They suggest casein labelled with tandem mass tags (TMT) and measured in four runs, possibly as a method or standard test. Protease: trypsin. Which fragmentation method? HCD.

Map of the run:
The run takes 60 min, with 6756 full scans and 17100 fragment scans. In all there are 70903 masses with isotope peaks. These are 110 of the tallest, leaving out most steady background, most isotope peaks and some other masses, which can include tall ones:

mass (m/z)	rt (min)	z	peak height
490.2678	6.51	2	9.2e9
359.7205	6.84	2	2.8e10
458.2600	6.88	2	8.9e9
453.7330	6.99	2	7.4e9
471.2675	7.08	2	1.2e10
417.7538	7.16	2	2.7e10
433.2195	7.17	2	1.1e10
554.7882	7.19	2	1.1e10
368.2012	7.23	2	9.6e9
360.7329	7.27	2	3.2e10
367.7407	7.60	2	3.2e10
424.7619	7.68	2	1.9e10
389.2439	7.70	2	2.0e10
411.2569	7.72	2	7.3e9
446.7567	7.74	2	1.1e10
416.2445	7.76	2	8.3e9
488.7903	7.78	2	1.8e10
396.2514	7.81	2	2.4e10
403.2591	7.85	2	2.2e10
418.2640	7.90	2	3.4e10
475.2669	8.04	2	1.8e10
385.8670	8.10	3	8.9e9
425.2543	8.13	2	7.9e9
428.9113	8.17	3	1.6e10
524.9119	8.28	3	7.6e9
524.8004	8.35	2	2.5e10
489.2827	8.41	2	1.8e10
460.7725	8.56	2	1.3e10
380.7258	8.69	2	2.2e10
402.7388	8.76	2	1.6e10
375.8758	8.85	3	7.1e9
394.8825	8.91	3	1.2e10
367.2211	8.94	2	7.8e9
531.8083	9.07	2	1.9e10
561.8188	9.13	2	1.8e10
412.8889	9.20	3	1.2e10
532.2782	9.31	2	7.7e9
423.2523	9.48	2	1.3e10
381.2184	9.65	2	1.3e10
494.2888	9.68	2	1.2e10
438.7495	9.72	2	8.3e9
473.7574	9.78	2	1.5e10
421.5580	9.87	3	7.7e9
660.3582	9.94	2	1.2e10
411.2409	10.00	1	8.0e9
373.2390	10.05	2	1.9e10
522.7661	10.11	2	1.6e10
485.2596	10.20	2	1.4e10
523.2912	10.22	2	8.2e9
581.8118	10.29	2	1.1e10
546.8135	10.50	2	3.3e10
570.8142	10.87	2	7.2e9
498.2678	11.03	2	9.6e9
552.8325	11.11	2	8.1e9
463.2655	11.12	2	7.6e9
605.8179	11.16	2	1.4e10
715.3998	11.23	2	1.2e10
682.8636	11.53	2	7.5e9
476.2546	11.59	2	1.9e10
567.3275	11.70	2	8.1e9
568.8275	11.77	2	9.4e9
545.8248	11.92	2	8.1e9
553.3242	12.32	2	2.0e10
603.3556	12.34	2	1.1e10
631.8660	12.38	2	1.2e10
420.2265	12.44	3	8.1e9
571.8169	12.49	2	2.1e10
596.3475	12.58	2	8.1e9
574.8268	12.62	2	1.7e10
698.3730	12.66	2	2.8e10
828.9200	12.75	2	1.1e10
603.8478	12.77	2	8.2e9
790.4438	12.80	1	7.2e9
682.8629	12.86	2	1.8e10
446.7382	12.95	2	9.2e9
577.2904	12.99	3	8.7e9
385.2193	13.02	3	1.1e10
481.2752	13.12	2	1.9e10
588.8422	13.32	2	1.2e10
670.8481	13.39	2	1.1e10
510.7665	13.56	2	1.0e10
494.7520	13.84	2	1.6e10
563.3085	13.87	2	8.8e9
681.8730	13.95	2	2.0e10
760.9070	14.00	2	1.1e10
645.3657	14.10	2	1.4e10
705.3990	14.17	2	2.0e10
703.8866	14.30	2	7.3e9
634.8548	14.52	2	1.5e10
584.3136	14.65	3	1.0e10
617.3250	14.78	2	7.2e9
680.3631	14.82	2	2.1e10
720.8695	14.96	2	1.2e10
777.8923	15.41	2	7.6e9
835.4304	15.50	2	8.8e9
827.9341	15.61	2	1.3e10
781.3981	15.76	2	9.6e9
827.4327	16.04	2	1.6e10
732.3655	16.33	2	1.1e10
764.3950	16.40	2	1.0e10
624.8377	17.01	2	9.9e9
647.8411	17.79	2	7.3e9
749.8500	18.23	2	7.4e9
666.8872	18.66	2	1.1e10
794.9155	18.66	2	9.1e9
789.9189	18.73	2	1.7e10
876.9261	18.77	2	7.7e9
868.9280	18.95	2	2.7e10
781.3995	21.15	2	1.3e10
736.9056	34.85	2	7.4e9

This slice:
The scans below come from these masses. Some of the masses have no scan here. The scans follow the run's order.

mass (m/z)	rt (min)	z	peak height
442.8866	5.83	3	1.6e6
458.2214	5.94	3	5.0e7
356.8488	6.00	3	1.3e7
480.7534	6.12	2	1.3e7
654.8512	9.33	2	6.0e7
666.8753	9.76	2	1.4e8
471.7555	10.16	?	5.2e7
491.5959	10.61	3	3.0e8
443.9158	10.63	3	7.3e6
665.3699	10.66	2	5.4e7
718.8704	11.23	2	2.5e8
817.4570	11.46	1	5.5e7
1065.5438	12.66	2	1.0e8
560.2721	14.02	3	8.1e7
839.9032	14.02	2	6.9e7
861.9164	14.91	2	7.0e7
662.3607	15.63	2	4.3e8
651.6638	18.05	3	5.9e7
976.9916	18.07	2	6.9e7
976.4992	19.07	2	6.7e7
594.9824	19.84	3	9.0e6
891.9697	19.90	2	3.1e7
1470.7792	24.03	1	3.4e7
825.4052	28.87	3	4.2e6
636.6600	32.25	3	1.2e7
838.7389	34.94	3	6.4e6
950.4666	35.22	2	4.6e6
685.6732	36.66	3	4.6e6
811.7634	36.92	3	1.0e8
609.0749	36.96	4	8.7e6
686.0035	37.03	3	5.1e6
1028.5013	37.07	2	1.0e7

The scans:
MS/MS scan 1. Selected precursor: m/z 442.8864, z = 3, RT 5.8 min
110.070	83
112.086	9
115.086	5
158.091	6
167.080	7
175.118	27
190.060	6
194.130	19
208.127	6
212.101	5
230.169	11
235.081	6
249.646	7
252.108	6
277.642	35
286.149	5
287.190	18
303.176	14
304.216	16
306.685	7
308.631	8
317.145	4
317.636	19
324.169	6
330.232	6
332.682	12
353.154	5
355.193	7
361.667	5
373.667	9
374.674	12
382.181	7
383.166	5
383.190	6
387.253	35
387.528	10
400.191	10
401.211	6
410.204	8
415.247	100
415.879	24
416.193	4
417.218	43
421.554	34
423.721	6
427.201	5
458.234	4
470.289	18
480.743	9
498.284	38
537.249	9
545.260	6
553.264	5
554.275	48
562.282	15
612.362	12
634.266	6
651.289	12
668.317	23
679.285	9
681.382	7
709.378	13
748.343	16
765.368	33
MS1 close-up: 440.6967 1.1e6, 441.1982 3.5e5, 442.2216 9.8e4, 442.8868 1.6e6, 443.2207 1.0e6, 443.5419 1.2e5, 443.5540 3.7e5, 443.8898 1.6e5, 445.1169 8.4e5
Ions assigned: y1 +R 175.118, y2 +Q 303.176, y3 +N 417.218, y4 +H 554.275, y4++ 277.642, y5 +N 668.317, y6 +P 765.368, y6++ 383.190, b1 +(+229.16)-G 287.190, b2 +Q 415.247, b3 +M(+15.99) 562.282, y1-NH3 158.091, y2-NH3 286.149, y3-NH3 400.191, y4-NH3 537.249, y5-NH3 651.289, y6-NH3 748.343, y6-NH3++ 374.674, b3-CH4SO 498.284, b3-NH3 545.260, b5-CH4SO 709.378, a2 387.253, prec-CH4SO+++ 421.554, internal-PN 212.101, internal-NH 252.108, imm H 110.070, imm R-NH3 112.086, whole tag 230.169
Top candidate: (+229.16)-GQM(+15.99)PNHNQR (99%)

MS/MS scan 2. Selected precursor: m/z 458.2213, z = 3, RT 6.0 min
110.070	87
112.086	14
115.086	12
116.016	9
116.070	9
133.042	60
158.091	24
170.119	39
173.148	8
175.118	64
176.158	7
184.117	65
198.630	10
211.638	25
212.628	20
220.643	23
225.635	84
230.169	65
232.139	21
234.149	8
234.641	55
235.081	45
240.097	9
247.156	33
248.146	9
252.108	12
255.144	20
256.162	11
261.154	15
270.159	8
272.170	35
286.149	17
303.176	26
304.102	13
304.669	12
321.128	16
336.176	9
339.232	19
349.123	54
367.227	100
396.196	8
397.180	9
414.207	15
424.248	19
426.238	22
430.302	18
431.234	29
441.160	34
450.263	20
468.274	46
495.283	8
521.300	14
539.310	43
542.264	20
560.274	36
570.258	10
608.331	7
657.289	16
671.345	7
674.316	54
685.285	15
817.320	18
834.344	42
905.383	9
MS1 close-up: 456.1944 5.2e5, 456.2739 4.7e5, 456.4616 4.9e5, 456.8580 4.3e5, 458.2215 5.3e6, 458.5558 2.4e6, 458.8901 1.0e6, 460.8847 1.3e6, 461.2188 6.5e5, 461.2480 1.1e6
Ions assigned: y1 +R 175.118, y2 +Q 303.176, y3 +Q 431.234, y4 +E 560.274, y5 +N 674.316, y6 +C(+57.02) 834.344, y7 +A 905.383, b1 +(+229.16)-H 367.227, b1++ 184.117, b2 +T 468.274, b2++ 234.641, b3 +A 539.310, b3++ 270.159, y1-NH3 158.091, y2-NH3 286.149, y3-NH3 414.207, y4-H2O 542.264, y5-NH3 657.289, y6-NH3 817.320, b2-H2O 450.263, b2-H2O++ 225.635, b3-H2O 521.300, b3-H2O++ 261.154, a1 339.232, imm H 110.070, imm R-NH3 112.086, imm C(cam) 133.042, whole tag 230.169
Top candidate: (+229.16)-HTAC(+57.02)NEQQR (99%)

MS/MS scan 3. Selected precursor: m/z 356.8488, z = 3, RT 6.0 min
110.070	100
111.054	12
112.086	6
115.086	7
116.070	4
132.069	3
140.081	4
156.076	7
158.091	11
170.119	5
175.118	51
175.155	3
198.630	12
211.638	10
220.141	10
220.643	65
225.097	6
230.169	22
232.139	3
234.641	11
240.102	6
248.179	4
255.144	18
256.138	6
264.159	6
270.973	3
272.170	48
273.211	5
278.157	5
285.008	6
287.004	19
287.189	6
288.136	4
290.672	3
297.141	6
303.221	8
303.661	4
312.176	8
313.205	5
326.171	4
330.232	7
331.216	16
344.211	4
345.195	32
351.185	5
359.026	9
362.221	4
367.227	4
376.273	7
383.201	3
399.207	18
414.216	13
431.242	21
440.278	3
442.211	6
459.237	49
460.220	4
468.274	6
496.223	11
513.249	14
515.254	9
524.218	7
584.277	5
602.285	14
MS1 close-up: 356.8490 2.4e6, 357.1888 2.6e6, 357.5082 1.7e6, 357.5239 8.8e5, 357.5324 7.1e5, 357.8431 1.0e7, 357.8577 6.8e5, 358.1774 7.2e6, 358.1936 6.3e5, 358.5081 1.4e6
Ions assigned: y1 +R 175.118, y2 +H 312.176, y3 +S 399.207, y4 +N 513.249, b1 +(+229.16)-D 345.195, b2 +N 459.237, y1-NH3 158.091, y4-NH3 496.223, y5-NH3++ 297.141, b2-NH3 442.211, a2 431.242, internal-SH 225.097, imm H 110.070, imm R-NH3 112.086, whole tag 230.169
Top candidate: (+229.16)-DNPNSHR (99%)

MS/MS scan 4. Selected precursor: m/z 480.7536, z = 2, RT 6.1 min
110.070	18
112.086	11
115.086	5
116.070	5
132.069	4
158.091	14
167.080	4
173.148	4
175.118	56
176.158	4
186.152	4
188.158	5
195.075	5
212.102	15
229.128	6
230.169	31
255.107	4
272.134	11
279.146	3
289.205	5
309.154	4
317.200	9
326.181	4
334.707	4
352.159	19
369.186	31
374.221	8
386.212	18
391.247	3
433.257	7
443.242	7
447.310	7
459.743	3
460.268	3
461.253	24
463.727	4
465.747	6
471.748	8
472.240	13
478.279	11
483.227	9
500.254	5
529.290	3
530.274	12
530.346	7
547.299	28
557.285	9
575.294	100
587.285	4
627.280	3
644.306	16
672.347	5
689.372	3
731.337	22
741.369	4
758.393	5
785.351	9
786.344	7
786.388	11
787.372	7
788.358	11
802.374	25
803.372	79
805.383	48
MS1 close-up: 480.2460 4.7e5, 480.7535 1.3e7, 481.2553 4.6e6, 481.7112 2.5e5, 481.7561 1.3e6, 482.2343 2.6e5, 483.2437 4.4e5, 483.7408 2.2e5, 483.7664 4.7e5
Ions assigned: y1 +R 175.118, y3 +PN 386.212, y4 +N 500.254, y5 +S 587.285, y6 +G 644.306, b1 +(+229.16)-S 317.200, b2 +G 374.221, b3 +S 461.253, b4 +N 575.294, b5 +P 672.347, b6 +N 786.388, y1-NH3 158.091, y2-NH3 272.134, y3-NH3 369.186, y4-NH3 483.227, y6-NH3 627.280, b3-H2O 443.242, b4-H2O 557.285, a1 289.205, a3 433.257, a4 547.299, a6 758.393, prec-H2O++ 471.748, prec-NH3++ 472.240, internal-NP 212.102, imm R-NH3 112.086, whole tag 230.169
Top candidate: (+229.16)-SGSNPNR (99%)

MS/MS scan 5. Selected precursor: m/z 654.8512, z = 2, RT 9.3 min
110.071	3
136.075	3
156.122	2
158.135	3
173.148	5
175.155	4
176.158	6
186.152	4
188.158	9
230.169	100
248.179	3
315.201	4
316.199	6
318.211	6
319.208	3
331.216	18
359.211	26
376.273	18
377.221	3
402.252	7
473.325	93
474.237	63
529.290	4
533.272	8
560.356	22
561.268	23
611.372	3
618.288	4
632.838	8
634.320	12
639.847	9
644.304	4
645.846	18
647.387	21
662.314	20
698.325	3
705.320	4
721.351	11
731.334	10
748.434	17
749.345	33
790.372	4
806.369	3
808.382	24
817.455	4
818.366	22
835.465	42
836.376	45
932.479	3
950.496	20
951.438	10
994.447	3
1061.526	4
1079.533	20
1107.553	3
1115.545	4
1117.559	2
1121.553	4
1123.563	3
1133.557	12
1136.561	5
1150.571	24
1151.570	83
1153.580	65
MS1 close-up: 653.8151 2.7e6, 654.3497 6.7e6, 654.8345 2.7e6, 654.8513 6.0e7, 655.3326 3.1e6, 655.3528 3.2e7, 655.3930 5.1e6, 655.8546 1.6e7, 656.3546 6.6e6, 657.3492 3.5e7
Ions assigned: y1 +K(+229.16) 376.273, y2 +P 473.325, b3 +(+229.16)-DST 533.272, b5 +ST 721.351, b6 +D 836.376, b6-H2O 818.366, a6 808.382, prec-H2O++ 645.846, whole tag 230.169
Top candidate: (+229.16)-DSTSTDPK(+229.16) (45%)

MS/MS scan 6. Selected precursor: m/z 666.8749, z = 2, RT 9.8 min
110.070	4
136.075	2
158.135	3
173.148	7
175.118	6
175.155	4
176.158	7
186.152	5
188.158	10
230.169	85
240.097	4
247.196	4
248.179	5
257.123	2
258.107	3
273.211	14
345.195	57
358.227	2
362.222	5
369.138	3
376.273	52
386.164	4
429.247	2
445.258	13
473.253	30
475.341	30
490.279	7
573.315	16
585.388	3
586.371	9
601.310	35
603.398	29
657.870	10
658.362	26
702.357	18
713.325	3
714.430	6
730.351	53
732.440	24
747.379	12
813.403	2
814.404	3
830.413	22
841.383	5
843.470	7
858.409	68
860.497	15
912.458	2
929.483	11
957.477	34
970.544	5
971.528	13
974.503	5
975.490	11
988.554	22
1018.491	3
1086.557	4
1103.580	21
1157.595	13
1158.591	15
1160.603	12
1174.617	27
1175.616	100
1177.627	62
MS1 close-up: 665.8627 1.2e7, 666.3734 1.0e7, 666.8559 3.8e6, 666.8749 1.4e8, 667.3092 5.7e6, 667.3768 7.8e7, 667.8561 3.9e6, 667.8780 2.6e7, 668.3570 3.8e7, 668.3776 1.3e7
Ions assigned: y1 +K(+229.16) 376.273, y2 +V 475.341, y3 +Q 603.398, y4 +E 732.440, y5 +Q 860.497, y6 +Q 988.554, b1 +(+229.16)-D 345.195, b2 +Q 473.253, b3 +Q 601.310, b4 +E 730.351, b5 +Q 858.409, b6 +V 957.477, y3-H2O 585.388, y3-NH3 586.371, y4-H2O 714.430, y5-NH3 843.470, y6-H2O 970.544, y6-NH3 971.528, b4-NH3 713.325, b5-NH3 841.383, a2 445.258, a3 573.315, a4 702.357, a5 830.413, a6 929.483, prec-H2O++ 657.870, prec-NH3++ 658.362, internal-QE-H2O 240.097, internal-QQ 257.123, internal-QE 258.107, internal-QQE 386.164, whole tag 230.169
Top candidate: (+229.16)-DQQEQVK(+229.16) (99%)

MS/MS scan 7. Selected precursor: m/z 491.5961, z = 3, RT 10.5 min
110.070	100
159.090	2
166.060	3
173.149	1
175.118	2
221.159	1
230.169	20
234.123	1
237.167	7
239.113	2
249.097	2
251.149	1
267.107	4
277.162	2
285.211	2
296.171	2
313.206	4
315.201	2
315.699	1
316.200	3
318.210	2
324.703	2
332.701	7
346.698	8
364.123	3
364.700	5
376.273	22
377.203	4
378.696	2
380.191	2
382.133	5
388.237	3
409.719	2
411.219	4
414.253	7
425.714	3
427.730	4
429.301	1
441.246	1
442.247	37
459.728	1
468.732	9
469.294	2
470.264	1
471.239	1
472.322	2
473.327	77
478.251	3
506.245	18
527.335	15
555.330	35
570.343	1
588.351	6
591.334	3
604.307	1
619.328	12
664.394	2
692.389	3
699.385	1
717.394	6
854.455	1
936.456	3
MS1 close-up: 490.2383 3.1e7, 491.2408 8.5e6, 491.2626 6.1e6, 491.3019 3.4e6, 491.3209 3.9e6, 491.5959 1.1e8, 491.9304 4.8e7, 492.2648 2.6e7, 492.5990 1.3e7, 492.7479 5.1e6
Ions assigned: y1 +K(+229.16) 376.273, y2 +P 473.327, y2++ 237.167, y3 +D 588.351, y4 +E 717.394, y5 +H 854.455, y5++ 427.730, b1 +(+229.16)-M(+15.99) 377.203, b2 +E 506.245, b3 +I 619.328, b4++ +H 378.696, y3-H2O 570.343, y4-H2O 699.385, b2-CH4SO 442.247, b3-CH4SO 555.330, b4-CH4SO 692.389, b6-CH4SO 936.456, a2 478.251, a3 591.334, prec-CH4SO+++ 470.264, internal-HE-CO 239.113, internal-HE-H2O 249.097, internal-IH 251.149, internal-HE 267.107, internal-HED-H2O 364.123, internal-EIH 380.191, internal-HED 382.133, imm H 110.070, whole tag 230.169
Top candidate: (+229.16)-M(+15.99)EIHEDPK(+229.16) (99%)

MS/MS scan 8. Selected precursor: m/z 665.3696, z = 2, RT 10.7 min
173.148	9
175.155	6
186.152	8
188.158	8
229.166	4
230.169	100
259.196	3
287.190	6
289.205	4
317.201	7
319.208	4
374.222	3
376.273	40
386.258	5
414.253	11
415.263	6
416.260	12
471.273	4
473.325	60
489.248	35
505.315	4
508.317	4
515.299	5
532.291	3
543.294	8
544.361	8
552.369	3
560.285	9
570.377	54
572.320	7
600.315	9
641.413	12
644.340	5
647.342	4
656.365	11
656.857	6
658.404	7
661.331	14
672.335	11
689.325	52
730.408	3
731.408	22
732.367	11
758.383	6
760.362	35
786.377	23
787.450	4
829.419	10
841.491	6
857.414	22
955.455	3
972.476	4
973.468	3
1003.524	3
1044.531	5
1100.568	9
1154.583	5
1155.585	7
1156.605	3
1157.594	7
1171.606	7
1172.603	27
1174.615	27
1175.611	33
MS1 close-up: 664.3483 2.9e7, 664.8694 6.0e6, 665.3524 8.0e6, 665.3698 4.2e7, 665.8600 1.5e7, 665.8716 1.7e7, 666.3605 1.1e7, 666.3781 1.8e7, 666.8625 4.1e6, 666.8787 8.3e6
Ions assigned: y1 +K(+229.16) 376.273, y2 +P 473.325, y3 +A 544.361, y4 +N 658.404, y5 +E 787.450, y7 +SE 1003.524, b2 +(+229.16)-PS 414.253, b3 +E 543.294, b4 +E 672.335, b5 +N 786.377, b6 +A 857.414, a2 386.258, a3 515.299, a4 644.340, a5 758.383, a6 829.419, prec-H2O++ 656.365, prec-NH3++ 656.857, whole tag 230.169
Top candidate: (+229.16)-PSEENAPK(+229.16) (99%)

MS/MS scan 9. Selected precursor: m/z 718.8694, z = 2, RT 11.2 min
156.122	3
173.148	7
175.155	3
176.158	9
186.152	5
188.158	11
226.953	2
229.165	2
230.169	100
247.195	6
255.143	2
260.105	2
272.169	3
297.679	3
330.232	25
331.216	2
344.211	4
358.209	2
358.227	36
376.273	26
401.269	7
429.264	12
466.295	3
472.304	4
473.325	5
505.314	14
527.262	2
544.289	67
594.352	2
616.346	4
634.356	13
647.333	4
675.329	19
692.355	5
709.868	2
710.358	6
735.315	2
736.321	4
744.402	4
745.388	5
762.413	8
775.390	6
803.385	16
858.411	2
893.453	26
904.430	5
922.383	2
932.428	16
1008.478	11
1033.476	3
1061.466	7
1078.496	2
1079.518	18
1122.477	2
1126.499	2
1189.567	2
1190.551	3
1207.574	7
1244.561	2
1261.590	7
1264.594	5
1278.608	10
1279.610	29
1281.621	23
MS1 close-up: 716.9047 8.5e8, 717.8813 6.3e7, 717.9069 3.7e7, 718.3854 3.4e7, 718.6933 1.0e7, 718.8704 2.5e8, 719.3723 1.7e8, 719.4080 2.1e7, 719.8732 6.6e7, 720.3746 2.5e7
Ions assigned: y1 +K(+229.16) 376.273, y2 +E 505.314, y3 +E 634.356, y4 +Q 762.413, y5 +M 893.453, y6 +D 1008.478, y7 +A 1079.518, b1 +(+229.16)-Q 358.227, b2 +A 429.264, b3 +D 544.289, b4 +M 675.329, b5 +Q 803.385, b6 +E 932.428, b7 +E 1061.466, y3-H2O 616.346, y4-H2O 744.402, y4-NH3 745.388, b3-NH3 527.262, a1 330.232, a2 401.269, a4 647.333, a5 775.390, a6 904.430, a7 1033.476, prec-H2O++ 709.868, prec-NH3++ 710.358, internal-MQ 260.105, whole tag 230.169
Top candidate: (+229.16)-QADMQEEK(+229.16) (99%)

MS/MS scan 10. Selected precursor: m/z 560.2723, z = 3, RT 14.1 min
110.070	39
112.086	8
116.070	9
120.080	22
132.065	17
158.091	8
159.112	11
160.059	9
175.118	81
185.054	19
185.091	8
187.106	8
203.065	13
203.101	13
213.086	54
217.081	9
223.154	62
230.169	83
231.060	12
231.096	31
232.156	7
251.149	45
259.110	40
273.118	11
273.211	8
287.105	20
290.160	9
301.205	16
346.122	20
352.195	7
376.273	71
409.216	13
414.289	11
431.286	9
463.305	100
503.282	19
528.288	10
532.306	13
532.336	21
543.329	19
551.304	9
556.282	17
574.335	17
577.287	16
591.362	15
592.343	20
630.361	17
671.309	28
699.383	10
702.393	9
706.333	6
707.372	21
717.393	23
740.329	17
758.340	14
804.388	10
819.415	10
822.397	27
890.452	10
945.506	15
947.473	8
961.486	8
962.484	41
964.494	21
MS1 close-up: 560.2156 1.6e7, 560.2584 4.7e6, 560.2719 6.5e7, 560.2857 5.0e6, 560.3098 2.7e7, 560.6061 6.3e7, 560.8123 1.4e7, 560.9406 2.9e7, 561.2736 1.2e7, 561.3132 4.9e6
Ions assigned: y1 +K(+229.16) 376.273, y2 +S 463.305, y2++ 232.156, y3 +E 592.343, y4 +D 707.372, y5 +D 822.397, b2 +HI 251.149, b3 +T 352.195, b4 +G 409.216, b5 +F 556.282, b6 +D 671.309, b7 +S 758.340, y3-H2O 574.335, y5-H2O 804.388, b7-H2O 740.329, a2 223.154, a5 528.288, imm H 110.070, imm F 120.080, whole tag 230.169
Top candidate: HITGFDSVDDESK(+229.16) (99%)

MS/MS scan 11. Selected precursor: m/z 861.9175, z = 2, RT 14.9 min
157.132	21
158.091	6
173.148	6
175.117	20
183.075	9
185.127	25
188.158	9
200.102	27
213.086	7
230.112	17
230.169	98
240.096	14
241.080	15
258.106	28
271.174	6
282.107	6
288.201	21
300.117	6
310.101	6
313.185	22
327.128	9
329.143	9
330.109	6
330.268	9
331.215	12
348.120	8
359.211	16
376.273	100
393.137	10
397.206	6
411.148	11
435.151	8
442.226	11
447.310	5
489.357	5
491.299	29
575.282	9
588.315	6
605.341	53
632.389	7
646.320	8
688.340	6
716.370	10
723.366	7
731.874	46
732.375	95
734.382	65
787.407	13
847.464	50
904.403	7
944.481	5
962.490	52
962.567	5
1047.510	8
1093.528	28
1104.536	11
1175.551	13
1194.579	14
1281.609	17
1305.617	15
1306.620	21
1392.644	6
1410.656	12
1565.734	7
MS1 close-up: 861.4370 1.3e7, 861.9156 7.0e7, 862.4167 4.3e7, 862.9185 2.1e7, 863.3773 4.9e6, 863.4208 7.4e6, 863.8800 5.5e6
Ions assigned: y1 +K(+229.16) 376.273, y2 +D 491.299, y3 +N 605.341, y4 +E 734.382, y5 +I 847.464, y6 +D 962.490, y7 +M 1093.528, y8 +T 1194.579, y9 +S 1281.609, y10 +E 1410.656, b2 +LA 185.127, b3 +Q 313.185, b4 +E 442.226, y3-NH3 588.315, y4-H2O 716.370, y6-H2O 944.481, y10-H2O 1392.644, a2 157.132, internal-AQ 200.102, internal-QE-CO 230.112, internal-QE-H2O 240.096, internal-QE 258.106, internal-AQE 329.143, internal-TMD-H2O 330.109, internal-TMD 348.120, internal-STMD 435.151, whole tag 230.169
Top candidate: LAQESTMDIENDK(+229.16) (99%)

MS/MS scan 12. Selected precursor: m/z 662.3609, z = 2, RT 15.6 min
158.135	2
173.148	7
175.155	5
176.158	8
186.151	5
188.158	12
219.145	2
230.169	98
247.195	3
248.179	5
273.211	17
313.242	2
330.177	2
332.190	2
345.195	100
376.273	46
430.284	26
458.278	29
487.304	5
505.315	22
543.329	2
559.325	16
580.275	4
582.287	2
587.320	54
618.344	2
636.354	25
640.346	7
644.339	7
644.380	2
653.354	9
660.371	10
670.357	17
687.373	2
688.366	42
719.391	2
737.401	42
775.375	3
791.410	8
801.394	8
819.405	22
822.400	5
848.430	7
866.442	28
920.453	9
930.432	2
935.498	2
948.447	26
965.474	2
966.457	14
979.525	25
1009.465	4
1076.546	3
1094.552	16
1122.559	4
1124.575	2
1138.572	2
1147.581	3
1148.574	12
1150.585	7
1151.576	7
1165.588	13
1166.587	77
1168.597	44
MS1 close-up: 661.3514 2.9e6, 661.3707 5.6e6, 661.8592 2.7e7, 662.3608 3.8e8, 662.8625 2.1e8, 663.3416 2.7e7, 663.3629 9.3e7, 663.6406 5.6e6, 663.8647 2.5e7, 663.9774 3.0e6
Ions assigned: y1 +K(+229.16) 376.273, y2 +E 505.315, y3 +M 636.354, y4 +T 737.401, y5 +E 866.442, y6 +I 979.525, b1 +(+229.16)-D 345.195, b2 +I 458.278, b3 +E 587.320, b4 +T 688.366, b5 +M 819.405, b6 +E 948.447, y2-H2O 487.304, y3-H2O 618.344, y4-H2O 719.391, y5-H2O 848.430, b4-H2O 670.357, b5-H2O 801.394, b6-H2O 930.432, a2 430.284, a3 559.325, a4 660.371, a5 791.410, a6 920.453, prec-H2O++ 653.354, whole tag 230.169
Top candidate: (+229.16)-DIETMEK(+229.16) (99%)

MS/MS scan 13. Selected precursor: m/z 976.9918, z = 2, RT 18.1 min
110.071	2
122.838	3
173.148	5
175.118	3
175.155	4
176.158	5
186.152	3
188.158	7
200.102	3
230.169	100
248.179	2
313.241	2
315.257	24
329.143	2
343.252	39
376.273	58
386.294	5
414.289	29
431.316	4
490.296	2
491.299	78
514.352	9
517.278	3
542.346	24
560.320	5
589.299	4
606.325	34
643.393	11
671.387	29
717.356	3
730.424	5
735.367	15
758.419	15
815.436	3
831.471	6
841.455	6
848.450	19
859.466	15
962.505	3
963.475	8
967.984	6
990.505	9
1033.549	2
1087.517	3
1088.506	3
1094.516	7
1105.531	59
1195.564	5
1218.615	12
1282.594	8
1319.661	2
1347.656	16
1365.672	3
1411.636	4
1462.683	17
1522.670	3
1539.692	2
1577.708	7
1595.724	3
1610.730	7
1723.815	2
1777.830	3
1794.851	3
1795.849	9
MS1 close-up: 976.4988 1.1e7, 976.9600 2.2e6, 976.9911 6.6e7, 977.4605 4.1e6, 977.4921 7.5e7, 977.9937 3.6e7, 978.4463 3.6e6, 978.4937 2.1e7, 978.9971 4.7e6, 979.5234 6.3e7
Ions assigned: y1 +K(+229.16) 376.273, y2 +D 491.299, y3 +N(+0.98) 606.325, y4 +E 735.367, y5 +I 848.450, y6 +D 963.475, y7 +M 1094.516, y8 +T 1195.564, y9 +S 1282.594, y10 +E 1411.636, y11 +Q 1539.692, y12 +A 1610.730, b1 +(+229.16)-L 343.252, b2 +A 414.289, b3 +Q 542.346, b4 +E 671.387, b5 +S 758.419, b6 +T 859.466, b7 +M 990.505, b8 +D 1105.531, b9 +I 1218.615, b10 +E 1347.656, b11 +N(+0.98) 1462.683, b12 +D 1577.708, y3-NH3 589.299, y4-H2O 717.356, y11-NH3 1522.670, b6-H2O 841.455, b8-H2O 1087.517, b8-NH3 1088.506, a1 315.257, a2 386.294, a3 514.352, a4 643.393, a5 730.424, a6 831.471, a7 962.505, a10 1319.661, prec-H2O++ 967.984, internal-AQ 200.102, internal-AQE 329.143, whole tag 230.169
Top candidate: (+229.16)-LAQESTMDIEN(+0.98)DK(+229.16) (99%)

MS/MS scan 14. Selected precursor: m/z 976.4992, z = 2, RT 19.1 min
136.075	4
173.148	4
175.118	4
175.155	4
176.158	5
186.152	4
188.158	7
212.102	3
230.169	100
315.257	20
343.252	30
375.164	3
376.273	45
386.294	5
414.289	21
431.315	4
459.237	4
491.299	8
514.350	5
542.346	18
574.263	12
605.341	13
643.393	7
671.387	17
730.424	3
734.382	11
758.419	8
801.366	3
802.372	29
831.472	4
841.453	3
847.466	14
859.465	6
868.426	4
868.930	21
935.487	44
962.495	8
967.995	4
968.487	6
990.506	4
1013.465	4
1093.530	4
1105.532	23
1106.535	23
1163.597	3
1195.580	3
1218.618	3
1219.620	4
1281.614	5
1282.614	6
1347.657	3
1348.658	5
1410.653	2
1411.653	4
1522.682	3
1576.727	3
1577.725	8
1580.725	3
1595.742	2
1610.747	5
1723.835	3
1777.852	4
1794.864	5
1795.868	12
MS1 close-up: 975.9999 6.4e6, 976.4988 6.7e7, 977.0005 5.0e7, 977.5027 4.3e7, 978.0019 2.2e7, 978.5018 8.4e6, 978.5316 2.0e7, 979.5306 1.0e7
Against scan 11, this peptide measures about 229.16 Da heavier. Shared peaks include scan 11's y2, y3, y4, y5, y6, y7, y9 and y10. Shifted by that mass: that scan's b2 to 414.289, b3 to 542.346, b4 to 671.387.
Ions assigned: y1 +K(+229.16) 376.273, y2 +D 491.299, y3 +N 605.341, y4 +E 734.382, y5 +I 847.466, y6 +D 962.495, y7 +M 1093.530, y9 +ST 1281.614, y10 +E 1410.653, b1 +(+229.16)-L 343.252, b2 +A 414.289, b3 +Q 542.346, b4 +E 671.387, b5 +S 758.419, b6 +T 859.465, b7 +M 990.506, b8 +D 1105.532, b9 +I 1218.618, b10 +E 1347.657, b12 +ND 1576.727, b6-H2O 841.453, a1 315.257, a2 386.294, a3 514.350, a4 643.393, a5 730.424, a6 831.472, prec-NH3++ 967.995, whole tag 230.169, b8 M+1 1106.535, b9 M+1 1219.620, y9 M+1 1282.614, y10 M+1 1411.653
Top candidate: (+229.16)-LAQESTMDIENDK(+229.16) (99%)

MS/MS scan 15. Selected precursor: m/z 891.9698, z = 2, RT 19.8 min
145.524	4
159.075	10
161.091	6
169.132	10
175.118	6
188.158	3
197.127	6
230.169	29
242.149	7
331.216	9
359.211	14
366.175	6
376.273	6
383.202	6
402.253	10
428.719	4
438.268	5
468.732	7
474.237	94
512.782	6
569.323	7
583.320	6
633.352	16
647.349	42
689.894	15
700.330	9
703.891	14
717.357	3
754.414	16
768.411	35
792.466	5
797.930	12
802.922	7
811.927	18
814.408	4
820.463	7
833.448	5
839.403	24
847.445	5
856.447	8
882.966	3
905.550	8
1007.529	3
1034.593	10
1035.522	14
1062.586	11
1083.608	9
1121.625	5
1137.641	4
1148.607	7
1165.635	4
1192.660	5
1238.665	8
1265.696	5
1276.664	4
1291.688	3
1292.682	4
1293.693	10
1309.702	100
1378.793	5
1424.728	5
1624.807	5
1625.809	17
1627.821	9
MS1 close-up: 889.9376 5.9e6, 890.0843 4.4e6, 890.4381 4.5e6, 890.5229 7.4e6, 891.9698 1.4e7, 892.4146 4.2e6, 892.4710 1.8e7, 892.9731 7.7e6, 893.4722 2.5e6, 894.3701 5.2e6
Ions assigned: y2 +AA 161.091, y10 1083.608, y12 +PE 1309.702, y13 +D 1424.728, b1 +(+229.16)-E 359.211, b2 +D 474.237, b4 +PE 700.330, b8 1165.635, b8++ 583.320, b9 +Q 1293.693, b9++ 647.349, b10++ +I 703.891, b11++ +E 768.411, b12++ +S 811.927, b13++ +A 847.445, y12-H2O 1291.688, y12-NH3 1292.682, b5-NH3 839.403, b7-NH3 1035.522, b8-NH3 1148.607, b9-NH3 1276.664, b12-H2O++ 802.922, a1 331.216, a8 1137.641, a9 1265.696, prec-H2O++ 882.966, internal-SA 159.075, internal-PV-CO 169.132, internal-PV 197.127, internal-LQ 242.149, internal-PER 383.202, internal-PVLQ 438.268, whole tag 230.169
Top candidate: (+229.16)-EDPERPVLQIESAA (99%)

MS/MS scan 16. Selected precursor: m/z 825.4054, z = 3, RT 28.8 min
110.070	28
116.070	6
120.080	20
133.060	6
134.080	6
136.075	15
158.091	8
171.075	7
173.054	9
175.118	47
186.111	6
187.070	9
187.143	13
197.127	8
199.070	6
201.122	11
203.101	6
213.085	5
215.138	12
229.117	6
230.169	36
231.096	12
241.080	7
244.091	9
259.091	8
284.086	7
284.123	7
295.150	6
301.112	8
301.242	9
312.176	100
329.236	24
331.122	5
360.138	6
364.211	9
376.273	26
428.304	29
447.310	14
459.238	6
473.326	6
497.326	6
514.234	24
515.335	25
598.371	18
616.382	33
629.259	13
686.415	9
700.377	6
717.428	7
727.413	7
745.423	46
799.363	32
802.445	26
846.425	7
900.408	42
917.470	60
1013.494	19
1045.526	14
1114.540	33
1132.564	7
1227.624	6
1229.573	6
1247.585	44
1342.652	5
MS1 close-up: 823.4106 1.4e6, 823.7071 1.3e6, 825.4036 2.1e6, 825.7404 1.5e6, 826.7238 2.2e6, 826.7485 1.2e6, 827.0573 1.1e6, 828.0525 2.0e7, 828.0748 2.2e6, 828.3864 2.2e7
Ions assigned: y1 +R 175.118, y2 +H 312.176, y4 +SD 514.234, y5 +D 629.259, y7 +GL 799.363, y8 +T 900.408, y9 +L 1013.494, y10 +T 1114.540, y11 +I 1227.624, y12 +D 1342.652, b1 +(+229.16)-V 329.236, b2 +V 428.304, b3 +S 515.335, b4 +T 616.382, b5 +E 745.423, b6 +G 802.445, b7 +D 917.470, b8 +Q 1045.526, b9 +S 1132.564, b10 +D 1247.585, y1-NH3 158.091, y2-NH3 295.150, b3-H2O 497.326, b4-H2O 598.371, b5-H2O 727.413, b10-H2O 1229.573, a1 301.242, a5 717.428, internal-GD 173.054, internal-EG 187.070, internal-IT-CO 187.143, internal-IT-H2O 197.127, internal-DI-CO 201.122, internal-TE-CO 203.101, internal-TE-H2O 213.085, internal-IT 215.138, internal-DI 229.117, internal-TE 231.096, internal-DQ 244.091, internal-GDQ 301.112, internal-DQS 331.122, imm H 110.070, whole tag 230.169
Top candidate: (+229.16)-VVSTEGDQSDITLTGLDSDHR (99%)

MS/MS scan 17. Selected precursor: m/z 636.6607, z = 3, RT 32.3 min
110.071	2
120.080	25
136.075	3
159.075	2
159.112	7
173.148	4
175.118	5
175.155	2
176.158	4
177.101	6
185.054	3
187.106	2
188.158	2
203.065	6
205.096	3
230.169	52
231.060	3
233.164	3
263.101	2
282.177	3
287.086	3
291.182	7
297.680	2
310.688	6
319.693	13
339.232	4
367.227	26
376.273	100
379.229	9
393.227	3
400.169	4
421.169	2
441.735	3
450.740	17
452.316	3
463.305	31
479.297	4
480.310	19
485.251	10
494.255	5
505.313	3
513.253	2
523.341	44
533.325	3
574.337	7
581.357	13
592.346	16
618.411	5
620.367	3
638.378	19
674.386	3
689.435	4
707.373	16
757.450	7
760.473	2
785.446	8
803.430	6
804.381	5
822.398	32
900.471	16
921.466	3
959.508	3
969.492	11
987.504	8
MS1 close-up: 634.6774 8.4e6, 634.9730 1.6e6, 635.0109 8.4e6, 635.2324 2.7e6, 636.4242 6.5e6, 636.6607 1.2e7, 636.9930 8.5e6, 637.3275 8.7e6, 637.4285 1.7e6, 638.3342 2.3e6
Relative to scan 10, this peptide measures about 229.17 Da heavier. Shared peaks include that scan's y1, y2, y3, y4 and y5. Moved by the same mass: that scan's b2 to 480.310, b3 to 581.357, b4 to 638.378, b5 to 785.446, b6 to 900.471.
Ions assigned: y1 +K(+229.16) 376.273, y2 +S 463.305, y3 +E 592.346, y4 +D 707.373, y5 +D 822.398, y6 +V 921.466, b1 +(+229.16)-H 367.227, b2 +I 480.310, b3 +T 581.357, b3++ 291.182, b4 +G 638.378, b4++ 319.693, b5 +F 785.446, b5++ 393.227, b6 +D 900.471, b6++ 450.740, b7 +S 987.504, b7++ 494.255, y3-H2O 574.337, y5-H2O 804.381, b3-H2O++ 282.177, b4-H2O 620.367, b4-H2O++ 310.688, b6-H2O++ 441.735, b7-H2O 969.492, b7-H2O++ 485.251, a1 339.232, a2 452.316, a5 757.450, a7 959.508, internal-TG 159.075, internal-SV-CO 159.112, internal-GF-CO 177.101, internal-DS-H2O 185.054, internal-SV 187.106, internal-DS 203.065, internal-GF 205.096, internal-DD 231.060, internal-FD 263.101, internal-TGFD 421.169, imm H 110.071, imm F 120.080, whole tag 230.169
Top candidate: (+229.16)-HITGFDSVDDESK(+229.16) (99%)

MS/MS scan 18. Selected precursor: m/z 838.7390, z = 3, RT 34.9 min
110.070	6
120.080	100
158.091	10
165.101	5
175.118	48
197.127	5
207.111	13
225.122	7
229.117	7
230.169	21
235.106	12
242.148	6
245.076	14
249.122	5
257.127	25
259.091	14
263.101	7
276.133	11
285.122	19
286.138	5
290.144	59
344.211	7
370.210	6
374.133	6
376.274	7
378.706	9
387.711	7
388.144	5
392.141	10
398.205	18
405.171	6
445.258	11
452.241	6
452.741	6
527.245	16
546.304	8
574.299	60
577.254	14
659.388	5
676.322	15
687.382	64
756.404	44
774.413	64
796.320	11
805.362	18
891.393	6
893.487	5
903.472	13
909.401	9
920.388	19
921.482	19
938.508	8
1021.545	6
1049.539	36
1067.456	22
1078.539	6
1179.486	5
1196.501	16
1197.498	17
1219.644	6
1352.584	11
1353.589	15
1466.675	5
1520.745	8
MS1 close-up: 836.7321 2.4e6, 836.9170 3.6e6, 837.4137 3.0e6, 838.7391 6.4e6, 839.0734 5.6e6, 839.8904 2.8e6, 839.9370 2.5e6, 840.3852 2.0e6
Ions assigned: y1 +R 175.118, y2 +D 290.144, y3 +D 405.171, y5 +TA 577.254, y6 +V 676.322, y7 +E 805.362, y8 +D 920.388, y9 +F 1067.456, y10 +E 1196.501, y12 +GV 1352.584, b1 +(+229.16)-N 344.211, b2 +T 445.258, b3 +E 574.299, b4 +I 687.382, b5 +S 774.413, b6 +F 921.482, b7 +Q 1049.539, b9 +LG 1219.644, y1-NH3 158.091, y3-NH3 388.144, b5-H2O 756.404, b6-H2O 903.472, a3 546.304, a4 659.388, a6 893.487, a7 1021.545, internal-SF-CO 207.111, internal-VE 229.117, internal-SF 235.106, internal-QL 242.148, internal-DE 245.076, internal-FD 263.101, internal-FQ 276.133, internal-GVE 286.138, internal-EFD-H2O 374.133, internal-EFD 392.141, imm F 120.080, whole tag 230.169, y10 M+1 1197.498, y12 M+1 1353.589
Top candidate: (+229.16)-NTEISFQLGVEFDEVTADDR (99%)

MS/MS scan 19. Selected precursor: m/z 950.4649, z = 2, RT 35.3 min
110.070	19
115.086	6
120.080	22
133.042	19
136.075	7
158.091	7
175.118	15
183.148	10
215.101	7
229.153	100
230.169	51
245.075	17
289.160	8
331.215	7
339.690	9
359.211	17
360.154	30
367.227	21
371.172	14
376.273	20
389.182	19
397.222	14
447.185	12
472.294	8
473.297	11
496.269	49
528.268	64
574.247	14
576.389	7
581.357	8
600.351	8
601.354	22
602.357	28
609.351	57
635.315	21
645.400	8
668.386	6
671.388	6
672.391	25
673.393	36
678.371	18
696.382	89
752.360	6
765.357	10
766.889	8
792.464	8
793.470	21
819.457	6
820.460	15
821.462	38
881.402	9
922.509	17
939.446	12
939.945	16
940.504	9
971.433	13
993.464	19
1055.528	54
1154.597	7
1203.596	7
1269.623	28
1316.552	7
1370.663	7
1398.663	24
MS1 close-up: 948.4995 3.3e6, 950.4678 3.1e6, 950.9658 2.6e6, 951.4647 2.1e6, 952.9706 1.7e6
Ions assigned: y2 +PI 229.153, y3 +C(+57.02) 389.182, b1 +(+229.16)-H 367.227, b2 +E 496.269, b3 +I 609.351, b4 +S 696.382, b6 +PF 940.504, b7 +D 1055.528, b7++ 528.268, b8 +V 1154.597, b9 +D 1269.623, b9++ 635.315, b10 +E 1398.663, y3-H2O 371.172, b4-H2O 678.371, a3 581.357, a4 668.386, a10 1370.663, internal-DV 215.101, internal-DE 245.075, internal-PFD 360.154, internal-SPFD 447.185, internal-PFDVD 574.247, imm H 110.070, imm F 120.080, imm C(cam) 133.042, whole tag 230.169
Top candidate: (+229.16)-HEISPFDVDEIC(+57.02)PI (99%)

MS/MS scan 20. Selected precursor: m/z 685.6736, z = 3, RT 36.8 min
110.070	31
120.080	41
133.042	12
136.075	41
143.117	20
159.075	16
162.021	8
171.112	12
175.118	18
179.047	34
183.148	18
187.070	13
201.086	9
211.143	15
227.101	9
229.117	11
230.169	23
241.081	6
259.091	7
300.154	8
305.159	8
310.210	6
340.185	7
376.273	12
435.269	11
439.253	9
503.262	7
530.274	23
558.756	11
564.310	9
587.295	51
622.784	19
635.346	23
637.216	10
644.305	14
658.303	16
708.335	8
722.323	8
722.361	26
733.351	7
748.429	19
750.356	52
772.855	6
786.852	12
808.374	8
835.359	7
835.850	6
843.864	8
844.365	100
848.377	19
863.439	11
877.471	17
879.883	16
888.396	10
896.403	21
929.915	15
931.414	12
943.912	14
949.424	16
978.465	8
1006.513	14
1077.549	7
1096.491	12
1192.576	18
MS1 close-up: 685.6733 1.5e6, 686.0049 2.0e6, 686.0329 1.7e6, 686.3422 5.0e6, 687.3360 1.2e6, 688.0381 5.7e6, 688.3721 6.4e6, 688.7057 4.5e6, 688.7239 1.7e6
Ions assigned: y1 +R 175.118, y3 +IF 435.269, y4 +E 564.310, y5 +A 635.346, y6 +L 748.429, y7 +E 877.471, y8 +E 1006.513, y9 +A 1077.549, y10 +D 1192.576, b3 +(+229.16)-NAD 530.274, b4 +G 587.295, b5 +Y 750.356, b6 +I 863.439, b7 +D 978.465, y2-NH3 305.159, a5 722.361, internal-IDA 300.154, imm F 120.080, imm Y 136.075, whole tag 230.169
Top candidate: (+229.16)-NADGYIDAEELAEIFR (99%)

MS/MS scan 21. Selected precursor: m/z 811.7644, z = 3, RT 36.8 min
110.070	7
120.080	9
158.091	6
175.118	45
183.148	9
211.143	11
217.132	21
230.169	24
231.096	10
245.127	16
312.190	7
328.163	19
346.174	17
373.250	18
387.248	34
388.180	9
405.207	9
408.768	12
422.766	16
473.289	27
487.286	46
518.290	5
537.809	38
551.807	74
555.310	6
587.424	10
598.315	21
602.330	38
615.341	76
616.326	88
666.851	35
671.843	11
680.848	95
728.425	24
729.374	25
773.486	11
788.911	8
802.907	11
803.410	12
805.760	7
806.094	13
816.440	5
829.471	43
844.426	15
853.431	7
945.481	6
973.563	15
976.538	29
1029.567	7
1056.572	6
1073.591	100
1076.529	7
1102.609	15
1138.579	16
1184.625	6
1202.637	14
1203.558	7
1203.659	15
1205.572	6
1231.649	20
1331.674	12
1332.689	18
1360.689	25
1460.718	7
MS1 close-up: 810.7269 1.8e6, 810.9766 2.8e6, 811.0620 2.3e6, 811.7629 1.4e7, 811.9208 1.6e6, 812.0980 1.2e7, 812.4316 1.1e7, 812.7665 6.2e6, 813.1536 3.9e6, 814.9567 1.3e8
Ions assigned: y1 +R 175.118, y3 +TE 405.207, y4 +L 518.290, y5 +P 615.341, y6 +L 728.425, y7 +T 829.471, y8 +F 976.538, y9 +P 1073.591, y10 +E 1202.637, y11 +E 1331.674, y12 +E 1460.718, b1 +(+229.16)-K(+229.16) 587.424, b3 +GE 773.486, b3++ 387.248, b4++ +A 422.766, b5 +E 973.563, b5++ 487.286, b6 +E 1102.609, b6++ 551.807, b7 +E 1231.649, b7++ 616.326, b8 +E 1360.689, b8++ 680.848, b9++ +P 729.374, b10++ +F 802.907, b11++ +T 853.431, y1-NH3 158.091, y3-NH3 388.180, y5-NH3 598.315, y9-NH3 1056.572, y10-H2O 1184.625, b8-H2O++ 671.843, b11-H2O++ 844.426, a7 1203.659, a8 1332.689, prec-H2O+++ 805.760, prec-NH3+++ 806.094, internal-LP-CO 183.148, internal-LP 211.143, internal-PF-CO 217.132, internal-TE 231.096, internal-PF 245.127, internal-TLP 312.190, internal-PFT-H2O 328.163, internal-PFT 346.174, imm F 120.080, whole tag 230.169, b10++ M+1 803.410
Top candidate: (+229.16)-K(+229.16)GEAEEEEPFTLPLTER (99%)

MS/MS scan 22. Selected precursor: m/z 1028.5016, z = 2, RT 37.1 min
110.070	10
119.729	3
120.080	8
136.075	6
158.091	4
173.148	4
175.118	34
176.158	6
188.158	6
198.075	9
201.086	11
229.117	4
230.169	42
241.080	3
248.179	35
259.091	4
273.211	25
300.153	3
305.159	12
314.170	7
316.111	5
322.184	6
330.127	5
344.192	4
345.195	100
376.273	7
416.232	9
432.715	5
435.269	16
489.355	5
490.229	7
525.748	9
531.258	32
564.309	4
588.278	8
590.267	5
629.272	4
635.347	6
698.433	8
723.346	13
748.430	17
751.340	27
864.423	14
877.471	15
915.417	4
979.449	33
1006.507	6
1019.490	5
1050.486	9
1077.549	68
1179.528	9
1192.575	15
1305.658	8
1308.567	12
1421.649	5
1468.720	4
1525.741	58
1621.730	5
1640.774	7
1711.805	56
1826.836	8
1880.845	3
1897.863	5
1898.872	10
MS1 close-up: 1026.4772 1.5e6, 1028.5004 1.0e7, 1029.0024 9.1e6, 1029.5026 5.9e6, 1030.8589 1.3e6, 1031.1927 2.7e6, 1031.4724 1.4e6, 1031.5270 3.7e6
Compared with scan 20, this peptide measures about 0.99 Da heavier. Recurring here: that scan's y3, y4, y5, y6, y7, y8, y9 and y10. Moved by the same mass: that scan's b3 to 531.258, b4 to 588.278, b5 to 751.340, b6 to 864.423, b7 to 979.449.
Ions assigned: y1 +R 175.118, y2 +F 322.184, y3 +I 435.269, y4 +E 564.309, y5 +A 635.347, y6 +L 748.430, y7 +E 877.471, y8 +E 1006.507, y9 +A 1077.549, y10 +D 1192.575, y11 +I 1305.658, y12 +Y 1468.720, y13 +G 1525.741, y14 +D 1640.774, y15 +A 1711.805, b1 +(+229.16)-N(+0.98) 345.195, b2 +A 416.232, b3 +D 531.258, b4 +G 588.278, b5 +Y 751.340, b6 +I 864.423, b7 +D 979.449, b8 +A 1050.486, b9 +E 1179.528, b10 +E 1308.567, b11 +L 1421.649, b13 +AE 1621.730, y1-NH3 158.091, y2-NH3 305.159, a5 723.346, prec-H2O++ 1019.490, internal-AE 201.086, internal-ID 229.117, internal-EE-H2O 241.080, internal-EE 259.091, internal-IDA 300.153, internal-ELA 314.170, internal-DAE 316.111, internal-AEE 330.127, imm F 120.080, imm Y 136.075, whole tag 230.169
Top candidate: (+229.16)-N(+0.98)ADGYIDAEELAEIFR (99%)

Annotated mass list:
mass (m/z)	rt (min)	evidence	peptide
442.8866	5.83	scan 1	(+229.16)-GQM(+15.99)PNHNQR
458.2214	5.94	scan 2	(+229.16)-HTAC(+57.02)NEQQR
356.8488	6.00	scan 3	(+229.16)-DNPNSHR
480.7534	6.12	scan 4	(+229.16)-SGSNPNR
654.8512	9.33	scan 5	(+229.16)-DSTSTDPK(+229.16) (only a guess)
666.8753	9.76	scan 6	(+229.16)-DQQEQVK(+229.16)
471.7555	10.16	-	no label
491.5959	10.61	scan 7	(+229.16)-M(+15.99)EIHEDPK(+229.16)
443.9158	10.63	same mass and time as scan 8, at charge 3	(+229.16)-PSEENAPK(+229.16)
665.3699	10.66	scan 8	(+229.16)-PSEENAPK(+229.16)
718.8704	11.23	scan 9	(+229.16)-QADMQEEK(+229.16)
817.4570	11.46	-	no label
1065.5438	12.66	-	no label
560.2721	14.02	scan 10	HITGFDSVDDESK(+229.16)
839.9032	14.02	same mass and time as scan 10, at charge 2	HITGFDSVDDESK(+229.16)
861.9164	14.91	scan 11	LAQESTMDIENDK(+229.16)
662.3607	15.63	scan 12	(+229.16)-DIETMEK(+229.16)
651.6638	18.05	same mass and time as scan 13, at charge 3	(+229.16)-LAQESTMDIEN(+0.98)DK(+229.16)
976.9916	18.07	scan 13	(+229.16)-LAQESTMDIEN(+0.98)DK(+229.16)
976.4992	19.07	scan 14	(+229.16)-LAQESTMDIENDK(+229.16)
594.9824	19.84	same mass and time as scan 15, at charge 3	(+229.16)-EDPERPVLQIESAA
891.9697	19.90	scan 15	(+229.16)-EDPERPVLQIESAA
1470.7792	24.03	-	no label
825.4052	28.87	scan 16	(+229.16)-VVSTEGDQSDITLTGLDSDHR
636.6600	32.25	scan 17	(+229.16)-HITGFDSVDDESK(+229.16)
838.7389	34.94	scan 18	(+229.16)-NTEISFQLGVEFDEVTADDR
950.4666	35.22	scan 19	(+229.16)-HEISPFDVDEIC(+57.02)PI
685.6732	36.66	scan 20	(+229.16)-NADGYIDAEELAEIFR
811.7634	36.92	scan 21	(+229.16)-K(+229.16)GEAEEEEPFTLPLTER
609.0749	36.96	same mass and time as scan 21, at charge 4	(+229.16)-K(+229.16)GEAEEEEPFTLPLTER
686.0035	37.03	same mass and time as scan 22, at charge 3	(+229.16)-N(+0.98)ADGYIDAEELAEIFR
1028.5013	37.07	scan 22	(+229.16)-N(+0.98)ADGYIDAEELAEIFR